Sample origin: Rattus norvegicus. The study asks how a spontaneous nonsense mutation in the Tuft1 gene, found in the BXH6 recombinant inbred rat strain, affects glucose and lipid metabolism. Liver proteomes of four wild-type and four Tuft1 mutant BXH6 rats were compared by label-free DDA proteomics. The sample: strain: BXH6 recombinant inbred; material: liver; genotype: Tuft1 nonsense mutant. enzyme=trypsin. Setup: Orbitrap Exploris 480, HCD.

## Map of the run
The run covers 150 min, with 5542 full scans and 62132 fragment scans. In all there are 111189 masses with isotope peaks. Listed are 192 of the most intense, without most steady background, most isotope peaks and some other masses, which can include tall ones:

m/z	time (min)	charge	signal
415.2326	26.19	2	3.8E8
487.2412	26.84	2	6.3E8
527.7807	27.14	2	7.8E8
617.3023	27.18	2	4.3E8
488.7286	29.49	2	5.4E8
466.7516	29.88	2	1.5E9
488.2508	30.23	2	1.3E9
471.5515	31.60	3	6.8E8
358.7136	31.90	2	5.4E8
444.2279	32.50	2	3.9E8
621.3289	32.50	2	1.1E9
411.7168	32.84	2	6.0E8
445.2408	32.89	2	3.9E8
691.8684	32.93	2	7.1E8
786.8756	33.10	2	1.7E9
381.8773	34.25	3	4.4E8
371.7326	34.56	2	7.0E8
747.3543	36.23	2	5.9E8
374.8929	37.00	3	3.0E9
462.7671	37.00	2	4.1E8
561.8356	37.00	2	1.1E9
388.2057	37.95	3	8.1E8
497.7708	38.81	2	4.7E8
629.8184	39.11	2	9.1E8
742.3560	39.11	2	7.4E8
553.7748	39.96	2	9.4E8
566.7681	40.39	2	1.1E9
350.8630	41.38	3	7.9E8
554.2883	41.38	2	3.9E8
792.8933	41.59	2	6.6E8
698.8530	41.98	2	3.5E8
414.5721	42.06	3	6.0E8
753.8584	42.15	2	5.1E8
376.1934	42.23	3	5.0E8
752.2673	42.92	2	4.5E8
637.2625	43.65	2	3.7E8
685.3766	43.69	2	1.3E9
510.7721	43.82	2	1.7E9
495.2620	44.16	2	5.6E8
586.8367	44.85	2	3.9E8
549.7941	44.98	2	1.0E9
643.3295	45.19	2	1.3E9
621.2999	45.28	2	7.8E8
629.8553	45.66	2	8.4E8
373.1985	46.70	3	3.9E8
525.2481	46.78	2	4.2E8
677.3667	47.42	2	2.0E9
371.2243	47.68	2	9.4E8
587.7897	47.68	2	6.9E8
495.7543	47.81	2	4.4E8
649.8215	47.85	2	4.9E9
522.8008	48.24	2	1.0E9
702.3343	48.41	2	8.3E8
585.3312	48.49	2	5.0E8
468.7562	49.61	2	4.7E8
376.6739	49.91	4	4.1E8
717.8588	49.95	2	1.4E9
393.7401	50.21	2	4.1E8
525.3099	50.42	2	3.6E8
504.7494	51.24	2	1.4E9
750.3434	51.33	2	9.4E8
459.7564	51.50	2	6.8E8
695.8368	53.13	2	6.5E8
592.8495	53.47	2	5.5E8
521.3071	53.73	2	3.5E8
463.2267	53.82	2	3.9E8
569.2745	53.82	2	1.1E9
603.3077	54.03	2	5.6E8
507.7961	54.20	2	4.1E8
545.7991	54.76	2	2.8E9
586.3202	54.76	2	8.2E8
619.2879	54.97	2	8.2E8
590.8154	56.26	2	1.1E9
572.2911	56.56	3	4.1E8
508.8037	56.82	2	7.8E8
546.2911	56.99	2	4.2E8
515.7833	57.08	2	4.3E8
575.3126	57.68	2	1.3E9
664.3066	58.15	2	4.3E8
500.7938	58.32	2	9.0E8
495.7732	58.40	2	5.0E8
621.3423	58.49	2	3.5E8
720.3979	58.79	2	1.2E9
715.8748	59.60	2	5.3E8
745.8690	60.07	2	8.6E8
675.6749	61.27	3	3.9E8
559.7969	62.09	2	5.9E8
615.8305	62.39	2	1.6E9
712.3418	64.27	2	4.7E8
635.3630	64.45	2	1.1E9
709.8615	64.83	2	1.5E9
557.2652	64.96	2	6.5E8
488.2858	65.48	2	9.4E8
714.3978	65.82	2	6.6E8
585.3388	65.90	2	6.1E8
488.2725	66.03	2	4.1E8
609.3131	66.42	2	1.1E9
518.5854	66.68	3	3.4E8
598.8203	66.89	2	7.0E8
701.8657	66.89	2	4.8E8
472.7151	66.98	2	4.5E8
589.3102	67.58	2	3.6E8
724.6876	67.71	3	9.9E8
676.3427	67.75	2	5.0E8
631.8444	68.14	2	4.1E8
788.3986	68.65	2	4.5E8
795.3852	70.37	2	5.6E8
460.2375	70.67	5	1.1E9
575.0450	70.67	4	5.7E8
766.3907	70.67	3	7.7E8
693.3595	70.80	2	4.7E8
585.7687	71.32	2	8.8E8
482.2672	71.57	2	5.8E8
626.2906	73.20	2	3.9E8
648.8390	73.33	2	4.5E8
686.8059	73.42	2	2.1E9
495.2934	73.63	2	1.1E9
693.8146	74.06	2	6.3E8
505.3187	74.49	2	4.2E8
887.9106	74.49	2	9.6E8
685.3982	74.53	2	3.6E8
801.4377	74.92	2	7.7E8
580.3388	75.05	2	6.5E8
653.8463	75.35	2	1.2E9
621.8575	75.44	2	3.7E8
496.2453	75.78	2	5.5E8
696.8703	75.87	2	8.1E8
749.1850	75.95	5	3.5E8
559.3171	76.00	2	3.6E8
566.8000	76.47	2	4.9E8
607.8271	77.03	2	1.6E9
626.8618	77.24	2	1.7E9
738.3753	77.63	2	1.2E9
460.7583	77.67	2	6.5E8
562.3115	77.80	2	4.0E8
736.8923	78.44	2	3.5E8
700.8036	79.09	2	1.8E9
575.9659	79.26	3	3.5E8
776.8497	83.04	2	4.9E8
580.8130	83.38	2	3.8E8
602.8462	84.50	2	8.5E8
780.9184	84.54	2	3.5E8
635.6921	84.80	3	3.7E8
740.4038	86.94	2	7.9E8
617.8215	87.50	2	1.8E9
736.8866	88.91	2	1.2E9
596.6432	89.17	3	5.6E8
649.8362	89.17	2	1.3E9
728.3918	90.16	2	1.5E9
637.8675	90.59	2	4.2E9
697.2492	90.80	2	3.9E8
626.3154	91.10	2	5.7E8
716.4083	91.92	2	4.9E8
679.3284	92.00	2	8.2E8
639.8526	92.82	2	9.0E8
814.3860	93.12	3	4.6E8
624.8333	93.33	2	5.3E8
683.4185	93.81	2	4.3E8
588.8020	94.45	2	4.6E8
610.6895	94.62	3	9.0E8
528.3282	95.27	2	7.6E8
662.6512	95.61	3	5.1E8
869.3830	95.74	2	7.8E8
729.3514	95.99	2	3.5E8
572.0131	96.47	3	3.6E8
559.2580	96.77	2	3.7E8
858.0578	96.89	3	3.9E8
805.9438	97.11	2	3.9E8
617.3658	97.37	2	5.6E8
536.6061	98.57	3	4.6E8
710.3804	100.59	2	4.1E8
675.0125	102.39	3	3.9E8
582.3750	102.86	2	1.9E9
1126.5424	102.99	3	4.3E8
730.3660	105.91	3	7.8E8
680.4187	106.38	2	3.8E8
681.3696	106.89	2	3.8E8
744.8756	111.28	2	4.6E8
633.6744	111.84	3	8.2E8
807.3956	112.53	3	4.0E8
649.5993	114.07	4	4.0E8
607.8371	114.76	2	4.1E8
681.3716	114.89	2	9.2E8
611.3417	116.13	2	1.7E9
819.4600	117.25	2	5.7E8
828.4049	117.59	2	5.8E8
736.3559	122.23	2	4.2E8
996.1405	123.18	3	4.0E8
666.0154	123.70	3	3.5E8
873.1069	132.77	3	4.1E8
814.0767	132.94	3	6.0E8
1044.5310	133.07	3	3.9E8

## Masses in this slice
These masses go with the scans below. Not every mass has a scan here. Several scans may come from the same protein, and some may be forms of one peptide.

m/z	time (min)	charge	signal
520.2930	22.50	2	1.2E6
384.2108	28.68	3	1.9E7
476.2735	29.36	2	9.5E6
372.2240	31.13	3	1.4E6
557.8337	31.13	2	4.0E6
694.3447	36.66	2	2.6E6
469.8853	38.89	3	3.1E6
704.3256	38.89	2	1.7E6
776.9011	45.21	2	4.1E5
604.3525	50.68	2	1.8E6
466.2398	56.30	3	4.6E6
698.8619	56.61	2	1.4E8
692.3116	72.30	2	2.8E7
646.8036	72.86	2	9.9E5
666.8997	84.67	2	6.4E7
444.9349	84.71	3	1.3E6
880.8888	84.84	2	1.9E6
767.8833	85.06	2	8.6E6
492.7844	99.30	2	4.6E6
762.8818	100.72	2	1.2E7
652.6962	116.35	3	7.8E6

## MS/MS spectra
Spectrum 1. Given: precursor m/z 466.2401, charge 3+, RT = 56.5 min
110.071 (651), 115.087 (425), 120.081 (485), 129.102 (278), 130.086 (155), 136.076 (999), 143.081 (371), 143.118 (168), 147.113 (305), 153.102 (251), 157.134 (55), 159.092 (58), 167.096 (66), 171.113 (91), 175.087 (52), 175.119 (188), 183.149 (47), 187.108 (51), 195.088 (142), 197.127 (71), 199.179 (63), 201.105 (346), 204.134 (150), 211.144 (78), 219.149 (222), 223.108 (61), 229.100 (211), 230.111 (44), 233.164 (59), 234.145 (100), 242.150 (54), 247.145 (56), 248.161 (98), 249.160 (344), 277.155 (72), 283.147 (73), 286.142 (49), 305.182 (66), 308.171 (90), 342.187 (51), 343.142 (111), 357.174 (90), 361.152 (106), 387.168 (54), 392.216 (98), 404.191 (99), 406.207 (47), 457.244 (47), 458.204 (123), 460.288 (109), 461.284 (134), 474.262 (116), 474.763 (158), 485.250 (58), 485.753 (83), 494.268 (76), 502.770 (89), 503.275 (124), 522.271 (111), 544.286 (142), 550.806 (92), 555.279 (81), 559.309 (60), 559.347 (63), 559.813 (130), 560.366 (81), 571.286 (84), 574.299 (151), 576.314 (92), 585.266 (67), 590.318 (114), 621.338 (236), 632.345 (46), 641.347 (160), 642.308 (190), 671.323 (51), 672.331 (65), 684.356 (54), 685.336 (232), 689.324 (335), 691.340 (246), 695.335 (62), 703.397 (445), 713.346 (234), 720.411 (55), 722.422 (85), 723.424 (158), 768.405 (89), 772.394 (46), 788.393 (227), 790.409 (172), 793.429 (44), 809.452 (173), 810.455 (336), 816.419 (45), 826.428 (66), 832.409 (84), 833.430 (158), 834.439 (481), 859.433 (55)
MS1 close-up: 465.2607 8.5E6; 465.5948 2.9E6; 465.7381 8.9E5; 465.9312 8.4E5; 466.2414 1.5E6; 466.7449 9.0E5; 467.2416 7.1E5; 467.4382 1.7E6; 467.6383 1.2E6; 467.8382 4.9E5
Fragment matches:
y1-H2O	129.102
y1-NH3	130.086
immonium Y	136.076
y1	147.113
y2	234.145
y3	305.182
b3-H2O	343.142
y7^2+	357.174
b3	361.152
y4	392.216
b4	458.204
y5	555.279
b5	571.286
y11-NH3^2+	574.299
y6	642.308
y7-H2O	695.335
y7	713.346
y8	826.428
Peptide call: MTQPLIASYSASK
Confidence in the match: good, 90%

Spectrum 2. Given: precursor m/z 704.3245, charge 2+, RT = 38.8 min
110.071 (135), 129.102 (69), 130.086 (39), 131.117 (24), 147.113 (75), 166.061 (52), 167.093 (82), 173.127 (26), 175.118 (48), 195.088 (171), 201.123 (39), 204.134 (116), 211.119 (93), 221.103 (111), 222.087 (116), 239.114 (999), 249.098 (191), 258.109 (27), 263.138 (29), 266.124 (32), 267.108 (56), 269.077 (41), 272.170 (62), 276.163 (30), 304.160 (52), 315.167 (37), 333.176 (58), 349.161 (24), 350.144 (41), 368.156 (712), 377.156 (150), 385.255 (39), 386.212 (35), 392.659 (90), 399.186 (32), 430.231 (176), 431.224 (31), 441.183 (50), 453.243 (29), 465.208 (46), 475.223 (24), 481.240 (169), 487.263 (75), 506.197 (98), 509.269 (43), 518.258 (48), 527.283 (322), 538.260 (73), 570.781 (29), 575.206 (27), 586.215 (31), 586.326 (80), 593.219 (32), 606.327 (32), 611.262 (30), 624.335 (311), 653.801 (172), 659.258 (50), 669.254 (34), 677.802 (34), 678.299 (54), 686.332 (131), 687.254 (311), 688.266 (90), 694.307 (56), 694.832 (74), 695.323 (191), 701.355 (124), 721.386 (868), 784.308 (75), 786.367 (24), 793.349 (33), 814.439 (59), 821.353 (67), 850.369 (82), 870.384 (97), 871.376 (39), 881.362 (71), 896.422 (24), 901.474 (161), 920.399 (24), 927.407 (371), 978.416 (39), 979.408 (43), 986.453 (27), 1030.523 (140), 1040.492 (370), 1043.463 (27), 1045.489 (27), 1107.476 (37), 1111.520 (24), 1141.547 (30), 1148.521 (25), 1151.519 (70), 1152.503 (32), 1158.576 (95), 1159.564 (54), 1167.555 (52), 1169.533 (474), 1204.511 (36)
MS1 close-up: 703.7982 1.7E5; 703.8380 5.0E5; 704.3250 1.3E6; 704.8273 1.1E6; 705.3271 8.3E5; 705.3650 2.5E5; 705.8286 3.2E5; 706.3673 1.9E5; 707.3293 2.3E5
Fragment matches:
immonium H	110.071
y1-H2O	129.102
y1-NH3	130.086
y1	147.113
y2	204.134
a2	211.119
b2-H2O	221.103
b2	239.114
internal HE-H2O	249.098
internal HE	267.108
y6-NH3^2+	304.160
y3-H2O	315.167
y3	333.176
b3-H2O	350.144
b3	368.156
b7^2+	392.659
y4	430.231
b8^2+	441.183
a4	453.243
b4	481.240
y5-H2O	509.269
internal PPPPE	518.258
y5	527.283
b5	538.260
y6-H2O	606.327
y6	624.335
y12^2+	653.801
b6-H2O	669.254
b6	687.254
parent-H2O^2+	695.323
y7	721.386
b7	784.308
y8	870.384
b8	881.362
y9	927.407
b9	978.416
y10	1040.492
y11-H2O	1151.519
y11-NH3	1152.503
y11	1169.533
b11	1204.511
Peptide call: THEIGC[+45.9877]PPPPEGK
Confidence in the match: firm, 99%

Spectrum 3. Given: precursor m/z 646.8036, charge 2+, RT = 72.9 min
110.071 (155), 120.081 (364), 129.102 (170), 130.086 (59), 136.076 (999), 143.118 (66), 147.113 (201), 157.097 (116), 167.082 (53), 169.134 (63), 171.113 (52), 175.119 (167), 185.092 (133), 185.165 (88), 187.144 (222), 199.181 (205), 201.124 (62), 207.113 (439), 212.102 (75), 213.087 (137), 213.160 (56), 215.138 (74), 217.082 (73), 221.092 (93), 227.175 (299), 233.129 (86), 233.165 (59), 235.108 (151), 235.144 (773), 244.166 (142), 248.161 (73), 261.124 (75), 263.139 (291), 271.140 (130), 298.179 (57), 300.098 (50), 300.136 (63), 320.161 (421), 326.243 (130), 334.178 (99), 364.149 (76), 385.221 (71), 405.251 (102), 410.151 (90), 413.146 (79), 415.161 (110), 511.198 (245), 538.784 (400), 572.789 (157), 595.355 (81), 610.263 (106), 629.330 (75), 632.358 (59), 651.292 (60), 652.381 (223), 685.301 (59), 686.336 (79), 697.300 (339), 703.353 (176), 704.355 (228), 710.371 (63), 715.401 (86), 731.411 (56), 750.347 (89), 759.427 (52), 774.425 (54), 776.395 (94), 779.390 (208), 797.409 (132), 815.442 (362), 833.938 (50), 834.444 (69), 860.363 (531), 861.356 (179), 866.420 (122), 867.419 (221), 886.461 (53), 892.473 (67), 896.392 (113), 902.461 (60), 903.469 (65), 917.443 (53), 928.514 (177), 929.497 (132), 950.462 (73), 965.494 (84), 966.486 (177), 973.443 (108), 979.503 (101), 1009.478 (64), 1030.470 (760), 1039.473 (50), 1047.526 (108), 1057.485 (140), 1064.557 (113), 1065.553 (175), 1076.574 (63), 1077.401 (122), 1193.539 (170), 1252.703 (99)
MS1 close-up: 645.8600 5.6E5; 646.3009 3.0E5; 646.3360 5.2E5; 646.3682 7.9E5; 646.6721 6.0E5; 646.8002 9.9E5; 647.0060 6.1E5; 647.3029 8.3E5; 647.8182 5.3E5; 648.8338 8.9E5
Fragment matches:
y1-H2O	129.102
y1-NH3	130.086
immonium Y	136.076
y1	147.113
a2	235.144
b2	263.139
b3	320.161
internal YGL	334.178
y3	410.151
y4	511.198
y5	610.263
y6	697.300
y7	860.363
y8	973.443
y9	1030.470
y10	1193.539
Peptide call: VYGLYSVTNC[+45.9877]K
Confidence in the match: firm, 99%

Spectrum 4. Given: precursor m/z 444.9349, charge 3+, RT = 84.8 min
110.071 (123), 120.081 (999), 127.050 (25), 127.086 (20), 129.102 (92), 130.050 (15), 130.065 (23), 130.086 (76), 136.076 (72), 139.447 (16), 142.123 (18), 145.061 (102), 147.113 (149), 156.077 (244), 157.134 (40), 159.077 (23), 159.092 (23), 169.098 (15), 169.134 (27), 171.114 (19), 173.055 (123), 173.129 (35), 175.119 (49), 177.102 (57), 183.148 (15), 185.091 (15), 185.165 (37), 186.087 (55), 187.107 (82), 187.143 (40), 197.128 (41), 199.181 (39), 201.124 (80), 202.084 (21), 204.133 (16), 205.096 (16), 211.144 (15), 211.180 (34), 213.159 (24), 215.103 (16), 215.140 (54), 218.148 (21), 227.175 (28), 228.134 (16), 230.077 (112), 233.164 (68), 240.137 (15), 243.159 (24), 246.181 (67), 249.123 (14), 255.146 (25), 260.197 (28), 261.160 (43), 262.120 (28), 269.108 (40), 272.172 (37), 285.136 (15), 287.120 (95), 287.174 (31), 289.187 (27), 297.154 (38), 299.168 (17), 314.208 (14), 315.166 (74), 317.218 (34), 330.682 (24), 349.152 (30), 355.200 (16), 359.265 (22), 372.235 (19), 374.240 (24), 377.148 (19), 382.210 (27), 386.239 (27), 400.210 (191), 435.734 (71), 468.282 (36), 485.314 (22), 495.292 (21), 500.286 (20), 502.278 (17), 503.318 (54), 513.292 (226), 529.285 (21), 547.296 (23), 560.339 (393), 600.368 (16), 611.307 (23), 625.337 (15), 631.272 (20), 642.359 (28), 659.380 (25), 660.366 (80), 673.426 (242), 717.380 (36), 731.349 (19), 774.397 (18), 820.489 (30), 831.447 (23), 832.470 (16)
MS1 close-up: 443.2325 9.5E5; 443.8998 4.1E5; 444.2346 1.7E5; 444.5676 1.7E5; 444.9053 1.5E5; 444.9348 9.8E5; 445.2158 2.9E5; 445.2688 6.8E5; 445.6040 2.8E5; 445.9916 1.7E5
Fragment matches:
immonium F	120.081
internal GS-H2O	127.050
y1-H2O	129.102
y1-NH3	130.086
internal GS	145.061
y1	147.113
internal TG	159.077
internal LG	171.114
internal SI-CO	173.129
internal IV-CO	185.165
internal GQ	186.087
a2	187.143
b2-H2O	197.128
internal SI	201.124
internal GGS	202.084
internal IV	213.159
b2	215.140
internal LGG	228.134
internal IF-CO	233.164
y5-H2O^2+	243.159
y2	246.181
internal IF	261.160
internal LGGS	315.166
y3	359.265
b4-H2O	382.210
b5-H2O	495.292
y5	503.318
y6	560.339
b6-H2O	642.359
b6	660.366
y7	673.426
y8	820.489
Peptide call: LTGQIFLGGSIVK
Confidence in the match: firm, 99%

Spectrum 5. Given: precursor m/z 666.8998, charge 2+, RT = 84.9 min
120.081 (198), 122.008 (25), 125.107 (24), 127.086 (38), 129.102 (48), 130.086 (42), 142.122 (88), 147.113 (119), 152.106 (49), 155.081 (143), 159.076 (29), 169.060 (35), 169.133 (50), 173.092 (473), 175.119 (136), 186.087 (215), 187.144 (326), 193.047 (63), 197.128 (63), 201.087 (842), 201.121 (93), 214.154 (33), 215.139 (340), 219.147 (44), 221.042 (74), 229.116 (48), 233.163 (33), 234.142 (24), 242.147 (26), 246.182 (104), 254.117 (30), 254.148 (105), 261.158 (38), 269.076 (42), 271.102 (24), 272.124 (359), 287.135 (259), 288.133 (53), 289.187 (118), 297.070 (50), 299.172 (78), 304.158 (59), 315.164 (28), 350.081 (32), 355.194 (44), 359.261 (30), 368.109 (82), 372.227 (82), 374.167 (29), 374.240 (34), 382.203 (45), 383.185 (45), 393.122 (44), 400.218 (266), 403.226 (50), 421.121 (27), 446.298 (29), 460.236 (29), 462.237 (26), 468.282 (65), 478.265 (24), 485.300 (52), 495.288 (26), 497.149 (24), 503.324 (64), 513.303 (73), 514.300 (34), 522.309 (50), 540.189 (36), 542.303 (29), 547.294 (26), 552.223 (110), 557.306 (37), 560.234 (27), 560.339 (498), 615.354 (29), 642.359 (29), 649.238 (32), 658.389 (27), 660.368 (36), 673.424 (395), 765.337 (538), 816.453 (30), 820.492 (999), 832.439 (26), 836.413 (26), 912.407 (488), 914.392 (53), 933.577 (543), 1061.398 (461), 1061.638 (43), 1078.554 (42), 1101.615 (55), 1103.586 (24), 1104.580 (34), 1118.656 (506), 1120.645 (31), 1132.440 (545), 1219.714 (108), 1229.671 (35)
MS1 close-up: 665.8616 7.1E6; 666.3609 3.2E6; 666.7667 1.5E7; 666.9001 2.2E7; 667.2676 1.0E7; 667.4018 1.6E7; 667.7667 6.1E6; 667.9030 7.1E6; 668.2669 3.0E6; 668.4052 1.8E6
The same neutral mass as scan 4, in a different charge state and at about the same time. The peaks in common include that scan's b6, y1, y2, y3, y5, y6, y7 and y8.
Fragment matches:
immonium F	120.081
y1-H2O	129.102
y1-NH3	130.086
y1	147.113
internal TG	159.076
internal GQ	186.087
a2	187.144
b2-H2O	197.128
internal SI	201.121
b2	215.139
internal IF-CO	233.163
y2	246.182
b3-H2O	254.148
internal IF	261.158
internal TGQ	287.135
internal GQI	299.172
internal LGGS	315.164
y3	359.261
b4	400.218
y4	446.298
b5-H2O	495.288
y5	503.324
b5	513.303
y6	560.339
b6-H2O	642.359
parent-NH3^2+	658.389
b6	660.368
y7	673.424
y8	820.492
y9	933.577
y10	1061.638
y11	1118.656
y12	1219.714
Peptide call: LTGQIFLGGSIVK
Confidence in the match: firm, 99%
Likely co-fragmented peptide: AEAC[+45.9877]FVNC[+45.9877]VER, 2+, precursor 666.76. Ions: y1 175.119, b2 201.087, b3 272.124, b4 421.121, y4 552.223, y6 765.337, y7 912.407, y8 1061.398, y9 1132.440

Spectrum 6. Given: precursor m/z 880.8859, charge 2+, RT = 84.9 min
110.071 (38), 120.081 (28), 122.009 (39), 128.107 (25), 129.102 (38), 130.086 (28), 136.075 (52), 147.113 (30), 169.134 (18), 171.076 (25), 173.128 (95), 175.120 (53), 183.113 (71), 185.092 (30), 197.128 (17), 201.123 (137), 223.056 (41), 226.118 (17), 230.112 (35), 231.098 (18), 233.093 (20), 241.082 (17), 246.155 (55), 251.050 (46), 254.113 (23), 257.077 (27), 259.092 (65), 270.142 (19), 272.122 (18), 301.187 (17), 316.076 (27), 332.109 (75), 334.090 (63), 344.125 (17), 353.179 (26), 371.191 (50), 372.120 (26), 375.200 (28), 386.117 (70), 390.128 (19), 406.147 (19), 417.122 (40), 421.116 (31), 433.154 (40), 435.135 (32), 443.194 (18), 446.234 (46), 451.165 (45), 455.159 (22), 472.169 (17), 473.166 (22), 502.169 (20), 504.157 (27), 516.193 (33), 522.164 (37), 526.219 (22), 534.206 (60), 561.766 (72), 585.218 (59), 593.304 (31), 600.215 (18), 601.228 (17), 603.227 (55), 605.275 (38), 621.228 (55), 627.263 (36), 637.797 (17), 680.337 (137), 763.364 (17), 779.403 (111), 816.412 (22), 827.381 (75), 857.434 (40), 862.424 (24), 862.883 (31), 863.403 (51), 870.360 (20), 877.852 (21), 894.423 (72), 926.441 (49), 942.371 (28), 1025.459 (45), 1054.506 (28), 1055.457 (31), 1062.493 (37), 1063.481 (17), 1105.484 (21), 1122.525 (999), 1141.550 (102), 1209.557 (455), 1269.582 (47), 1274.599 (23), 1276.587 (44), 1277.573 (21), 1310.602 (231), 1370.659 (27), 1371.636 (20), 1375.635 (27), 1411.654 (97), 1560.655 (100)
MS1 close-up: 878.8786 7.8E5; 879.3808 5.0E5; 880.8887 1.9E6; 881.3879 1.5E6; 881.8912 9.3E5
Fragment matches:
immonium F	120.081
a2	173.128
y1	175.120
b2-H2O	183.113
internal SP	185.092
b2	201.123
internal TC[+45.9877]-CO	223.056
y2	246.155
internal TC[+45.9877]	251.050
internal AEA-H2O	254.113
internal AEA	272.122
b3-H2O	332.109
internal PMD	344.125
y3	375.200
b4-H2O	433.154
internal PMDV	443.194
y4	446.234
b4	451.165
b5-H2O	534.206
y10^2+	561.766
y5	593.304
y11^2+	605.275
b6-H2O	621.228
y6	680.337
y7	779.403
y8	894.423
y9	1025.459
y10-NH3	1105.484
y10	1122.525
y11	1209.557
y12	1310.602
y13	1411.654
y14	1560.655
Peptide call: VTC[+45.9877]TTSPMDVSFAEAR
Confidence in the match: firm, 99%

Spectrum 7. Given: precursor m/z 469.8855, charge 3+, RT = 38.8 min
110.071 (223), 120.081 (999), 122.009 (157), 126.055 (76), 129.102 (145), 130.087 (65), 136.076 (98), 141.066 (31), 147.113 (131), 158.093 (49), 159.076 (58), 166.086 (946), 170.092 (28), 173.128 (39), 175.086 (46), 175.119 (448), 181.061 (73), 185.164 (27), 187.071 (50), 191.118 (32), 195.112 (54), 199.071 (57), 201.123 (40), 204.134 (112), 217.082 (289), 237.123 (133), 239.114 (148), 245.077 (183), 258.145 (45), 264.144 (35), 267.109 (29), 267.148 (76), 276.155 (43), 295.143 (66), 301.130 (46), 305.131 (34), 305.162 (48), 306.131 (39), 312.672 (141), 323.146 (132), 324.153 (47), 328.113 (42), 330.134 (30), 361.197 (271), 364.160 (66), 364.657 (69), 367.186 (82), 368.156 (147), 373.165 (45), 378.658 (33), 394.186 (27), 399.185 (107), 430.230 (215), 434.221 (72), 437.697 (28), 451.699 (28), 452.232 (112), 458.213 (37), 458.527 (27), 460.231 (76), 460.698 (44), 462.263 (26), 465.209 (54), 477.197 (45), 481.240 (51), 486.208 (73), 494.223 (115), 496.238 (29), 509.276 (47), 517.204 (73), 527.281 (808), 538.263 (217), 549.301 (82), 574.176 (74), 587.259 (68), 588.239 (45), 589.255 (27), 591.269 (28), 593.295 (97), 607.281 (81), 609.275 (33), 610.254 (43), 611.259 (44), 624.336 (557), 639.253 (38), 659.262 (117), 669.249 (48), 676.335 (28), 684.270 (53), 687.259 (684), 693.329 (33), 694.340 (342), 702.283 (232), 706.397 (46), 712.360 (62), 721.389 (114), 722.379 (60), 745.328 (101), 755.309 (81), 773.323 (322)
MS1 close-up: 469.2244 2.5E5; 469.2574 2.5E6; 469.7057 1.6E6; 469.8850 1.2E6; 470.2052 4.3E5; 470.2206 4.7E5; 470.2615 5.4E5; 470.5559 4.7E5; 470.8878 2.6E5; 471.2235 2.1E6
Same neutral mass as scan 2, at another charge and at about the same time. Shared peaks include scan 2's b5, b6, y1, y2, y4, y5, y6 and y7.
Fragment matches:
immonium H	110.071
y1-H2O	129.102
y1-NH3	130.087
y1	147.113
y2	204.134
b2	239.114
y5^2+	264.144
y6^2+	312.672
internal PPE	324.153
y7^2+	361.197
b3	368.156
y4	430.230
b4	481.240
y5-H2O	509.276
y5	527.281
b5	538.263
y6	624.336
a6	659.262
b6-H2O	669.249
b6	687.259
y7	721.389
Peptide call: THEIGC[+45.9877]PPPPEGK
Confidence in the match: firm, 99%

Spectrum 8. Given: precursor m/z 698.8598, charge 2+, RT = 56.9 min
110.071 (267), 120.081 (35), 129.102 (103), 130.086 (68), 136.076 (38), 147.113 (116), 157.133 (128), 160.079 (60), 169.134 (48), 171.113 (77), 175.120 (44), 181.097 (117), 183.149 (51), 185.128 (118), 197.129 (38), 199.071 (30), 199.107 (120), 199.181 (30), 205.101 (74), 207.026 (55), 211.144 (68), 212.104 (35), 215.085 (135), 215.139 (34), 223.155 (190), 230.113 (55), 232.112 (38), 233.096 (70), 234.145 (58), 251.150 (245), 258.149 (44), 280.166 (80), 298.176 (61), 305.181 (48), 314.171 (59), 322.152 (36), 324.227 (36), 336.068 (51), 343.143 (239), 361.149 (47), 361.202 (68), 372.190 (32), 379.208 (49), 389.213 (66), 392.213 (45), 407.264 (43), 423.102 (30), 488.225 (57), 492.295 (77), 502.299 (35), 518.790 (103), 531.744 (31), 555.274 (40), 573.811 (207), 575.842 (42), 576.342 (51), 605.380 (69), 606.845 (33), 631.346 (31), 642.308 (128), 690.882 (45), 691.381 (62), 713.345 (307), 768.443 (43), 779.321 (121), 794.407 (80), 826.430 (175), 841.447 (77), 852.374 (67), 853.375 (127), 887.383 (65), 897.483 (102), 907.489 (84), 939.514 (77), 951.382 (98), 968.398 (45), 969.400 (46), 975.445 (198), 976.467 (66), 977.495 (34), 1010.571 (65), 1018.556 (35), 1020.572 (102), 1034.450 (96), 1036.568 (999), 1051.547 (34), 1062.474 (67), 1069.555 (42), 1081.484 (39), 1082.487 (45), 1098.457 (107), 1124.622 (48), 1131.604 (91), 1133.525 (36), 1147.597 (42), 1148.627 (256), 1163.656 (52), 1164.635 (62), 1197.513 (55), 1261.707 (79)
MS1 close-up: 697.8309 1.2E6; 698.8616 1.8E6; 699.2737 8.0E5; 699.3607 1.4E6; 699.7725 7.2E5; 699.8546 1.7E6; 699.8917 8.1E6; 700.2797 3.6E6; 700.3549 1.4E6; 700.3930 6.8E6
Same neutral mass as scan 1, in a different charge state and at about the same time. Shared peaks include scan 1's y1, y2, y3, y4, y5, y6, y7 and y8.
Fragment matches:
y1-H2O	129.102
y1-NH3	130.086
immonium Y	136.076
y1	147.113
a2	205.101
b2-H2O	215.085
b2	233.096
y2	234.145
y3	305.181
internal PLI	324.227
b3-H2O	343.143
b3	361.149
y4	392.213
y10^2+	518.790
y5	555.274
y11-H2O^2+	573.811
y6	642.308
y7	713.345
y8	826.430
y9	939.514
y10-H2O	1018.556
y10	1036.568
y11-NH3	1147.597
y11	1164.635
Peptide call: MTQPLIASYSASK
Confidence in the match: firm, 99%

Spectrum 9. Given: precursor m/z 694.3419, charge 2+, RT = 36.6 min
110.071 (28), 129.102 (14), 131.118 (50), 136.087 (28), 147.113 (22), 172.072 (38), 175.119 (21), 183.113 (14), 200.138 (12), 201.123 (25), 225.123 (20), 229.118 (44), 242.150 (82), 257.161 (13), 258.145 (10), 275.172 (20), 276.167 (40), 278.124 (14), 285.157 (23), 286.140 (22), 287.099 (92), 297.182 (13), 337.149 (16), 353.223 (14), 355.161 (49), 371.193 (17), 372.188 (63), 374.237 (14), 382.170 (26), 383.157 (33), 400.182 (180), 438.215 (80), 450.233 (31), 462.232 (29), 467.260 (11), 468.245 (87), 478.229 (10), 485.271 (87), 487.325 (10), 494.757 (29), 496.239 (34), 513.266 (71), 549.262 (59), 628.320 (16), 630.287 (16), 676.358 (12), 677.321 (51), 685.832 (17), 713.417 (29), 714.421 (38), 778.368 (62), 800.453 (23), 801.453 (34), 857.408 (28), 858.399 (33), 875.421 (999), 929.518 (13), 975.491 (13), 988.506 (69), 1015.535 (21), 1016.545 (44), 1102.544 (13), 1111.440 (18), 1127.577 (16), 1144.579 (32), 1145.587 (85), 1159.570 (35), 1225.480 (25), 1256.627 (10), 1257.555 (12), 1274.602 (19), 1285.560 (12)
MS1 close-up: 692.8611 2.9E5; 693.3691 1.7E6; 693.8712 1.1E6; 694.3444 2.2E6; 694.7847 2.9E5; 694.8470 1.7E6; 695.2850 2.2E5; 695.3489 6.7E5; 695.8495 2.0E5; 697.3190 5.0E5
Fragment matches:
internal GN	172.072
y1	175.119
a2	201.123
b2	229.118
a3	258.145
y2	276.167
internal GNL	285.157
b3	286.140
internal DGN	287.099
a4	372.188
b4-H2O	382.170
b4-NH3	383.157
b4	400.182
y8^2+	438.215
y4	462.232
a5	485.271
y9^2+	494.757
b5-NH3	496.239
b5	513.266
y5	549.262
y6	677.321
parent-NH3^2+	685.832
y7	778.368
y8-H2O	857.408
y8-NH3	858.399
y8	875.421
y9	988.506
y10	1102.544
y11	1159.570
y12	1274.602
Peptide call: LDGNLPTQSGETR
Confidence in the match: firm, 99%
Likely co-fragmented peptide: LQESQSPELVQK, 2+, precursor 693.37. Ions: y1 147.113, b2 242.150, y2 275.172, b3 371.193, y3 374.237, y4 487.325, y6 713.417, y7 800.453, y9 1015.535, y10 1144.579

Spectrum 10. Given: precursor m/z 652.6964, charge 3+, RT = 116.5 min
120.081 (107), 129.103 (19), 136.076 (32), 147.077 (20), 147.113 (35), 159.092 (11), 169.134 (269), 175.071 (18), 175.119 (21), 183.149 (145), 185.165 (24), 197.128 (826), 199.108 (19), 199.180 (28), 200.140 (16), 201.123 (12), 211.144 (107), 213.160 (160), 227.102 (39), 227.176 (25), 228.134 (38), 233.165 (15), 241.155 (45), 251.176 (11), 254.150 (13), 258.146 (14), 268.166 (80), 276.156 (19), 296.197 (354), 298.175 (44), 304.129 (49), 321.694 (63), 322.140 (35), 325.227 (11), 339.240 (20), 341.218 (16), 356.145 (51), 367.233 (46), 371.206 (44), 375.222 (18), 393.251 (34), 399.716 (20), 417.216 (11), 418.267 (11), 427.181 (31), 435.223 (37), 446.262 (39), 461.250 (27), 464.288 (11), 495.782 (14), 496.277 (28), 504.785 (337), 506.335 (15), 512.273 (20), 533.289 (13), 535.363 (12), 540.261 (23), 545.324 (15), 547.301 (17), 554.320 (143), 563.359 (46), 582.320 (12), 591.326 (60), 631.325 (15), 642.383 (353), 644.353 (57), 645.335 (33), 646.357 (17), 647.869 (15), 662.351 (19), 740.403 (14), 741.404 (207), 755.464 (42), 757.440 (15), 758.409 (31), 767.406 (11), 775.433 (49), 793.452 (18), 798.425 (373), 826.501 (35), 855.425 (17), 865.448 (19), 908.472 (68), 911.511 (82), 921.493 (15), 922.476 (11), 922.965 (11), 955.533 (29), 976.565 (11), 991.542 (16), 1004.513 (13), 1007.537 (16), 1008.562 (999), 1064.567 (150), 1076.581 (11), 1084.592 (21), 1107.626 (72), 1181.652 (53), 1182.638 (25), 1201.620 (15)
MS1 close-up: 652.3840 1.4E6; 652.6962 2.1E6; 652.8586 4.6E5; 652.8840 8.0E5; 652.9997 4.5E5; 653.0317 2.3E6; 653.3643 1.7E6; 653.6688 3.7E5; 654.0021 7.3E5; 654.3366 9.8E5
Fragment matches:
immonium F	120.081
y1-H2O	129.103
a2	147.077
y1	147.113
b2	175.071
y2-H2O	258.146
y2	276.156
b3-H2O	304.129
y6^2+	321.694
b3	322.140
y3	375.222
b4-H2O	417.216
b4	435.223
y4	446.262
y5	545.324
y11-H2O^2+	582.320
y11^2+	591.326
y6	642.383
b6-NH3	645.335
y12^2+	647.869
b6	662.351
y7	755.464
b7-NH3	758.409
b7	775.433
y8	826.501
y9	955.533
y10	1084.592
y11	1181.652
b11	1201.620
Peptide call: SSFLLNLPEEAIPVAVEK
Confidence in the match: firm, 99%

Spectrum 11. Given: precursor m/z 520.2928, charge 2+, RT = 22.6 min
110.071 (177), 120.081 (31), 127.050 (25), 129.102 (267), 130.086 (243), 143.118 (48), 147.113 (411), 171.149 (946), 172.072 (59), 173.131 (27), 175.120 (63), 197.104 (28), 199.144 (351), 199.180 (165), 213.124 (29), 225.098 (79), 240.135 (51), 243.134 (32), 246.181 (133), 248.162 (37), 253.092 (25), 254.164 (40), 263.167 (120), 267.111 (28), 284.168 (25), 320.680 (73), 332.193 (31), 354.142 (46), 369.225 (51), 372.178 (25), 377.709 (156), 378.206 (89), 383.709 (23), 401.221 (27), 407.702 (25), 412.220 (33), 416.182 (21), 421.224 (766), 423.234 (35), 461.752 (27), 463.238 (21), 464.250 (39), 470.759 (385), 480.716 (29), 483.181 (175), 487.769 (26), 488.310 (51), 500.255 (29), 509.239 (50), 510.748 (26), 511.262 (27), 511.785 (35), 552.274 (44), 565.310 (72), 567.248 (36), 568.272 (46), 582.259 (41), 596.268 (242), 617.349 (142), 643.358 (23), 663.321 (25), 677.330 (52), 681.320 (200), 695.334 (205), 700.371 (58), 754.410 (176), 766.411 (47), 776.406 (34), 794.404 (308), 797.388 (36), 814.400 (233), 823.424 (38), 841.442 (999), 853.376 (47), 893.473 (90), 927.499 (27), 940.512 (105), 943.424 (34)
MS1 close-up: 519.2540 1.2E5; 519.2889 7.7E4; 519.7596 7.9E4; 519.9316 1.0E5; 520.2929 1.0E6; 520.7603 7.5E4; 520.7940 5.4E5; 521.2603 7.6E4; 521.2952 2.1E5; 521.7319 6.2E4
Fragment matches:
immonium H	110.071
y1-H2O	129.102
y1-NH3	130.086
y1	147.113
a2	171.149
internal SH-CO	197.104
b2	199.144
internal SH	225.098
internal EI	243.134
y2	246.181
internal HE	267.111
internal SHE	354.142
internal EEI	372.178
y6^2+	377.709
y7-H2O^2+	412.220
y7^2+	421.224
b4	423.234
y8-H2O^2+	461.752
y8^2+	470.759
internal SHEE	483.181
y4	488.310
internal HEEI	509.239
parent-NH3^2+	511.785
b5	552.274
y5	617.349
b6	681.320
y6	754.410
a7	766.411
b7	794.404
y7-H2O	823.424
y7	841.442
b8	893.473
y8	940.512
Peptide call: VVSHEEIVK
Confidence in the match: firm, 99%

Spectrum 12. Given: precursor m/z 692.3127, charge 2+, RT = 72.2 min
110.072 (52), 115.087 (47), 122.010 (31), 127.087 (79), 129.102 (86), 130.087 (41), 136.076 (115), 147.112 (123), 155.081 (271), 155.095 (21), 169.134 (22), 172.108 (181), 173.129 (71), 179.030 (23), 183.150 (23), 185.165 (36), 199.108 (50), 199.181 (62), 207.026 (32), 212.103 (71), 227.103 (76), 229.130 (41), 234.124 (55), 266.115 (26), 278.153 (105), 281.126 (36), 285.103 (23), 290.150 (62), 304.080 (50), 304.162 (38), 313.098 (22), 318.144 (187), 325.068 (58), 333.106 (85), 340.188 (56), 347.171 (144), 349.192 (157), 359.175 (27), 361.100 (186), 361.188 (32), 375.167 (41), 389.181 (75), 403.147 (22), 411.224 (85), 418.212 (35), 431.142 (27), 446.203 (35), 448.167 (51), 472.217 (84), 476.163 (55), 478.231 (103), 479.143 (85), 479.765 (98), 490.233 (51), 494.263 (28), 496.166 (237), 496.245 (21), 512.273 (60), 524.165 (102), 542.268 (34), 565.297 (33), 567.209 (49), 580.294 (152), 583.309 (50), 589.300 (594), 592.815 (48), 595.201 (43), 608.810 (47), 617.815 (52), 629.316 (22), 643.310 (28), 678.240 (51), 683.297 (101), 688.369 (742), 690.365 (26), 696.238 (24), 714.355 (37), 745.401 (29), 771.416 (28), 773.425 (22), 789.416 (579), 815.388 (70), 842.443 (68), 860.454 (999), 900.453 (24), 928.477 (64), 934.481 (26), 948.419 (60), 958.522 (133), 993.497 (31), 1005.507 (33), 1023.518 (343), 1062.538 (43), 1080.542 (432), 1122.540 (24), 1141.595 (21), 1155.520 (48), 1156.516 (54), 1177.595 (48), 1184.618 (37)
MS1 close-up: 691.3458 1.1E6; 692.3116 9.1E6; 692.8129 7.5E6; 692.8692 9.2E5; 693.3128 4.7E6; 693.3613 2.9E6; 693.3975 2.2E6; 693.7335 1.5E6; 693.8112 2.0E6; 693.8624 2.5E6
Fragment matches:
a1	122.010
internal GP-CO	127.087
y1-H2O	129.102
y1-NH3	130.087
immonium Y	136.076
y1	147.112
internal GP	155.081
a2	179.030
internal TP	199.108
b2	207.026
internal GPG	212.103
y2	278.153
b3	304.080
internal PGY	318.144
a4	333.106
internal PLE	340.188
y3	349.192
b4	361.100
internal GPGY	375.167
internal PGYA	389.181
internal PLEA	411.224
y4	478.231
internal PGYAT	490.233
a5	496.166
b5	524.165
internal PLEAM	542.268
a6	567.209
y11-H2O^2+	580.294
y11^2+	589.300
b6	595.201
y12-H2O^2+	608.810
y12^2+	617.815
b7-H2O	678.240
parent-H2O^2+	683.297
y6	688.369
y7-H2O	771.416
y7	789.416
y8-H2O	842.443
y8	860.454
y9-H2O	1005.507
y9	1023.518
y10-H2O	1062.538
y10	1080.542
y11	1177.595
Peptide call: C[+45.9877]GPGYATPLEAMK
Confidence in the match: firm, 99%

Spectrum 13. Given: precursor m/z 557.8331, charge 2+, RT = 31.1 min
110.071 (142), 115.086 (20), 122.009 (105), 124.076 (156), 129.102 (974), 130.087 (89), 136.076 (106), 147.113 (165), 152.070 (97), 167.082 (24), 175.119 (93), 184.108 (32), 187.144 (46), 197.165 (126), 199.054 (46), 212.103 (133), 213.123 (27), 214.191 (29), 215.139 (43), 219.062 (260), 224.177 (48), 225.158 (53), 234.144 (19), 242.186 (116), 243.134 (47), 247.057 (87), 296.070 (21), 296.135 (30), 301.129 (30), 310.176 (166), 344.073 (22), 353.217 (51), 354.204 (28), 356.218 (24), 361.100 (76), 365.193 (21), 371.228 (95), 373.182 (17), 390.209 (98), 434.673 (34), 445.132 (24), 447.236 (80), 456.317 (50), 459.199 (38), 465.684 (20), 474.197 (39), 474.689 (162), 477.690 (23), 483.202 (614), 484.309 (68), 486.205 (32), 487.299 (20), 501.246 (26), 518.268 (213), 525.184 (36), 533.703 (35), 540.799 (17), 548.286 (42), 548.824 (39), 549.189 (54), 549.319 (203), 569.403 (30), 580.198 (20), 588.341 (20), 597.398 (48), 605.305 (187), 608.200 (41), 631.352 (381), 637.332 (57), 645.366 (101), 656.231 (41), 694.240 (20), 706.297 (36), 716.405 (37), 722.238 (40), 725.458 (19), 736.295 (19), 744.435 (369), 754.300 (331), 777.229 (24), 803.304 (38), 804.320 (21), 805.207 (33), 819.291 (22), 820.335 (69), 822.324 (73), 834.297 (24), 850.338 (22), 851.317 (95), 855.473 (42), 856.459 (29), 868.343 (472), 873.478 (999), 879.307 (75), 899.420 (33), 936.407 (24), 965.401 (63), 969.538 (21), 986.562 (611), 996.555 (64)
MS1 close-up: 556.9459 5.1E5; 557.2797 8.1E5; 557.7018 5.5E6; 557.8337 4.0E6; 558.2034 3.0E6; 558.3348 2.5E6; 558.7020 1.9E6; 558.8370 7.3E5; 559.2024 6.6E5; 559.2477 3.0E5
Fragment matches:
y1	175.119
a2	214.191
b2-H2O	224.177
b2-NH3	225.158
b4-NH3^2+	234.144
b2	242.186
b3-H2O	353.217
b3-NH3	354.204
internal LEI	356.218
b3	371.228
y3-NH3	373.182
y3	390.209
a4	456.317
b4	484.309
y4-NH3	501.246
y4	518.268
parent-H2O^2+	548.824
parent-NH3^2+	549.319
a5	569.403
b5	597.398
y5	631.352
b6	725.458
y6	744.435
y7-H2O	855.473
y7-NH3	856.459
y7	873.478
y8-NH3	969.538
y8	986.562
Peptide call: KLEIIQSQR
Confidence in the match: firm, 99%
Likely co-fragmented peptide: C[+45.9877]PNC[+45.9877]GTHYK, 2+, precursor 557.70. Ions: y1 147.113, b2 247.057, y2 310.176, b3 361.100, y3 447.236, y4 548.286, y5 605.305, y6 754.300, y7 868.343, y8 965.401

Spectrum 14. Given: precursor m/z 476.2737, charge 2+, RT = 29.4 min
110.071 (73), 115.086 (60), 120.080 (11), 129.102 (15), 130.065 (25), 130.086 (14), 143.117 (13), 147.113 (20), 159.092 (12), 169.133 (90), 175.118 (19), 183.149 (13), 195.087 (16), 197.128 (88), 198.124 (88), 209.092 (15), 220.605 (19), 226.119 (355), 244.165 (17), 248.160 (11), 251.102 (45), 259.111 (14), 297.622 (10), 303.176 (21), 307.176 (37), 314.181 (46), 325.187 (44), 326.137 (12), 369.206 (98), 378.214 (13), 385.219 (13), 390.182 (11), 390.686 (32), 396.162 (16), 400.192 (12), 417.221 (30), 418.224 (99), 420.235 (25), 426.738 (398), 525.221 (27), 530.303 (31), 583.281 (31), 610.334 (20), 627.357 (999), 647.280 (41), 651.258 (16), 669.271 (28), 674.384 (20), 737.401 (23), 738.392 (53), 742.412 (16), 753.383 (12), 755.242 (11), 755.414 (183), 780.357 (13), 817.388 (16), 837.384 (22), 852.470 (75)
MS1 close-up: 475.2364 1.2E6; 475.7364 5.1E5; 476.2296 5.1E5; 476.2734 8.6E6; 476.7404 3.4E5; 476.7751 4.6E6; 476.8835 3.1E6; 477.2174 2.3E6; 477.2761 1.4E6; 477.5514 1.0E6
Fragment matches:
a2	169.133
y1	175.118
b2	197.128
internal PQ-CO	198.124
internal PQ	226.119
y2	303.176
b3-H2O	307.176
y5^2+	314.181
b3	325.187
y6^2+	378.214
y3-NH3	400.192
y3	417.221
y7-NH3^2+	418.224
y7^2+	426.738
y4	530.303
y5-NH3	610.334
y5	627.357
y6-NH3	738.392
y6	755.414
y7	852.470
Peptide call: VPQPLNQR
Confidence in the match: firm, 99%

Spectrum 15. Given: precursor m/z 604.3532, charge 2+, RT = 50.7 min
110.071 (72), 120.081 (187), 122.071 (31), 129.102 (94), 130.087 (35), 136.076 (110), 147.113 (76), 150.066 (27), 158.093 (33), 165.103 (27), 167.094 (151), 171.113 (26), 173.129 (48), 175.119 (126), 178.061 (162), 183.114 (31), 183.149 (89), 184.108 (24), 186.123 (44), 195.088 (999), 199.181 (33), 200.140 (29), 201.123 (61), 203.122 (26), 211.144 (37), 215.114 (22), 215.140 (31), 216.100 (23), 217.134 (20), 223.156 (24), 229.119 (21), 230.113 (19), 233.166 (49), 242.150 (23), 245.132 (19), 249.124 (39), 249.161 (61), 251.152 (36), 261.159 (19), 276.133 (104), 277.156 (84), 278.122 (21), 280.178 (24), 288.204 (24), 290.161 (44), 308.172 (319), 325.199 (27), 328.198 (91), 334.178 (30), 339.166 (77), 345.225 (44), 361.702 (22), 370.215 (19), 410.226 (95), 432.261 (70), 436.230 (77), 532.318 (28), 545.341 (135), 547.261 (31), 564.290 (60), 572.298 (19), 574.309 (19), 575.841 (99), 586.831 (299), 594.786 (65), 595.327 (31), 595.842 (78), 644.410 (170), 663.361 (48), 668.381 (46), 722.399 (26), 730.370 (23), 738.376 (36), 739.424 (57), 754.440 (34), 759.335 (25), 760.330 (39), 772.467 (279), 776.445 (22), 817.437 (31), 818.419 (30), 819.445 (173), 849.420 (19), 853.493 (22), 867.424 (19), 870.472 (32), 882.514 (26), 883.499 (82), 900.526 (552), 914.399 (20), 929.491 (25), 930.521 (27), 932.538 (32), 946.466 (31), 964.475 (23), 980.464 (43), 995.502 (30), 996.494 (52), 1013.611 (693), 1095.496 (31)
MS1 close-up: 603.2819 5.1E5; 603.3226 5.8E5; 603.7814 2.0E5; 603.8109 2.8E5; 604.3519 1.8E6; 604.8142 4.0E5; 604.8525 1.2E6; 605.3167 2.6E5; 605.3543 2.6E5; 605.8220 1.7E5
Fragment matches:
immonium H	110.071
y1-NH3	158.093
a2	167.094
internal GL	171.113
internal LS-CO	173.129
y1	175.119
internal LS-H2O	183.114
b2	195.088
internal LS	201.123
internal HL-CO	223.156
internal LQ	242.150
internal HL	251.152
a3	280.178
y2	288.204
b3-H2O	290.161
b3	308.172
y3-NH3	328.198
y3	345.225
y4	432.261
b4	436.230
y5	545.341
b5-NH3	547.261
b5	564.290
y10^2+	575.841
parent-NH3^2+	595.842
y6	644.410
b6	663.361
y7	772.467
b7	776.445
y8-H2O	882.514
y8-NH3	883.499
y8	900.526
y9	1013.611
Peptide call: GHLQQVLSGLR
Confidence in the match: firm, 99%

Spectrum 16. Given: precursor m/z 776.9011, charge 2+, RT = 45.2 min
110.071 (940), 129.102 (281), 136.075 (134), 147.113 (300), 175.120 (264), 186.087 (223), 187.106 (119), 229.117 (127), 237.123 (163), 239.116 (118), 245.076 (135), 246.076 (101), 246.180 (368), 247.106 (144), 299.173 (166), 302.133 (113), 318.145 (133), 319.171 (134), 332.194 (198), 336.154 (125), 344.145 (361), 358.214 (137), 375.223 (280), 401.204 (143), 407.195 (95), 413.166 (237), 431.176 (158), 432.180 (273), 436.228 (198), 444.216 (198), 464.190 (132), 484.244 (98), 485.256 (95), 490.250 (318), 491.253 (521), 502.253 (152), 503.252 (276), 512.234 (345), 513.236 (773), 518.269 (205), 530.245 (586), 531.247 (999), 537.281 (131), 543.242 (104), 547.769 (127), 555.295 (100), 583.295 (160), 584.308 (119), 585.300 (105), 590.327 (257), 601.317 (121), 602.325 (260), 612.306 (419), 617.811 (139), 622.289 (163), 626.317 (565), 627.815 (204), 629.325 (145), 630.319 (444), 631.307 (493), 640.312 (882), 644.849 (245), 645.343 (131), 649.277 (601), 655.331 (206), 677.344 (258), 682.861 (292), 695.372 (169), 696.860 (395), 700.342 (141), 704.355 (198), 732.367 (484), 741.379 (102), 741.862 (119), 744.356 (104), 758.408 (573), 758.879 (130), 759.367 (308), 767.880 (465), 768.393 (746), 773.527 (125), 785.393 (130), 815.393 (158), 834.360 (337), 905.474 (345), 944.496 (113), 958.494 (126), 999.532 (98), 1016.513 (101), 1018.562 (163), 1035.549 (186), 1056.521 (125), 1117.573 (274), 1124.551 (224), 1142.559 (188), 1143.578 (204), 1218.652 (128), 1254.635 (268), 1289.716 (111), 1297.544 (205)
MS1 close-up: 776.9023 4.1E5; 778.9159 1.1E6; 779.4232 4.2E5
Fragment matches:
immonium H	110.071
y1-H2O	129.102
immonium Y	136.075
y1	147.113
a2	237.123
b2-H2O	247.106
b3-H2O	318.145
y3	332.194
b3	336.154
b4	407.195
y4	518.269
b6-H2O	630.319
b6-NH3	631.307
y11^2+	644.849
y5	655.331
y12^2+	695.372
parent-NH3^2+	768.393
b7	785.393
y7	905.474
y8	1018.562
b9	1035.549
Peptide call: YTAAQLHLHWGQK
Confidence in the match: good, 90%

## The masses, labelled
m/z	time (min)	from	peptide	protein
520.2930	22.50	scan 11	VVSHEEIVK	Abcb1a
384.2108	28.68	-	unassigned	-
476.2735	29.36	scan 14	VPQPLNQR	Ca14
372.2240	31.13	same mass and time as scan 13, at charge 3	KLEIIQSQR	Ptpn6
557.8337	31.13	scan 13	KLEIIQSQR	Ptpn6
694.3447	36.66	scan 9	LDGNLPTQSGETR	Tbcd
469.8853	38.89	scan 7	THEIGC[+45.9877]PPPPEGK	Hrg
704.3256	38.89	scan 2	THEIGC[+45.9877]PPPPEGK	Hrg
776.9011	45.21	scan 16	YTAAQLHLHWGQK	Ca14
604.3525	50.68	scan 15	GHLQQVLSGLR	Tbcd
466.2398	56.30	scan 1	MTQPLIASYSASK	Hsd11b1
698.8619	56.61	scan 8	MTQPLIASYSASK	Hsd11b1
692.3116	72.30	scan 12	C[+45.9877]GPGYATPLEAMK	Selenbp1
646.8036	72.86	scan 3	VYGLYSVTNC[+45.9877]K	Ptpn6
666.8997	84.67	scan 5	LTGQIFLGGSIVK	Selenbp1
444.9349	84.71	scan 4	LTGQIFLGGSIVK	Selenbp1
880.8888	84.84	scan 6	VTC[+45.9877]TTSPMDVSFAEAR	Tbcd
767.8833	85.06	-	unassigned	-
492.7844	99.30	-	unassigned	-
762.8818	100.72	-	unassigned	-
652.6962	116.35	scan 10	SSFLLNLPEEAIPVAVEK	Ces1e

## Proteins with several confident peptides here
- Scans 3 and 13: 2 peptides of Tyrosine-protein phosphatase non-receptor type 6 (Ptpn6, P81718). These scans cover residues 375-385 and 524-532 of its 613 residues.
- Scans 4, 5 and 12: 2 peptides of Methanethiol oxidase (Selenbp1, Q8VIF7). These scans cover residues 8-20 and 345-357 of its 472 residues.
- Scans 6, 9 and 15: 3 peptides of Tubulin-specific chaperone D (Tbcd, A0A8I5ZJB6). These scans cover residues 170-182, 789-799 and 801-816 of its 1208 residues.
- Scans 14 and 16: 2 peptides of carbonic anhydrase (Ca14, A0A8I6AHH2). These scans cover residues 129-141 and 291-298 of its 363 residues.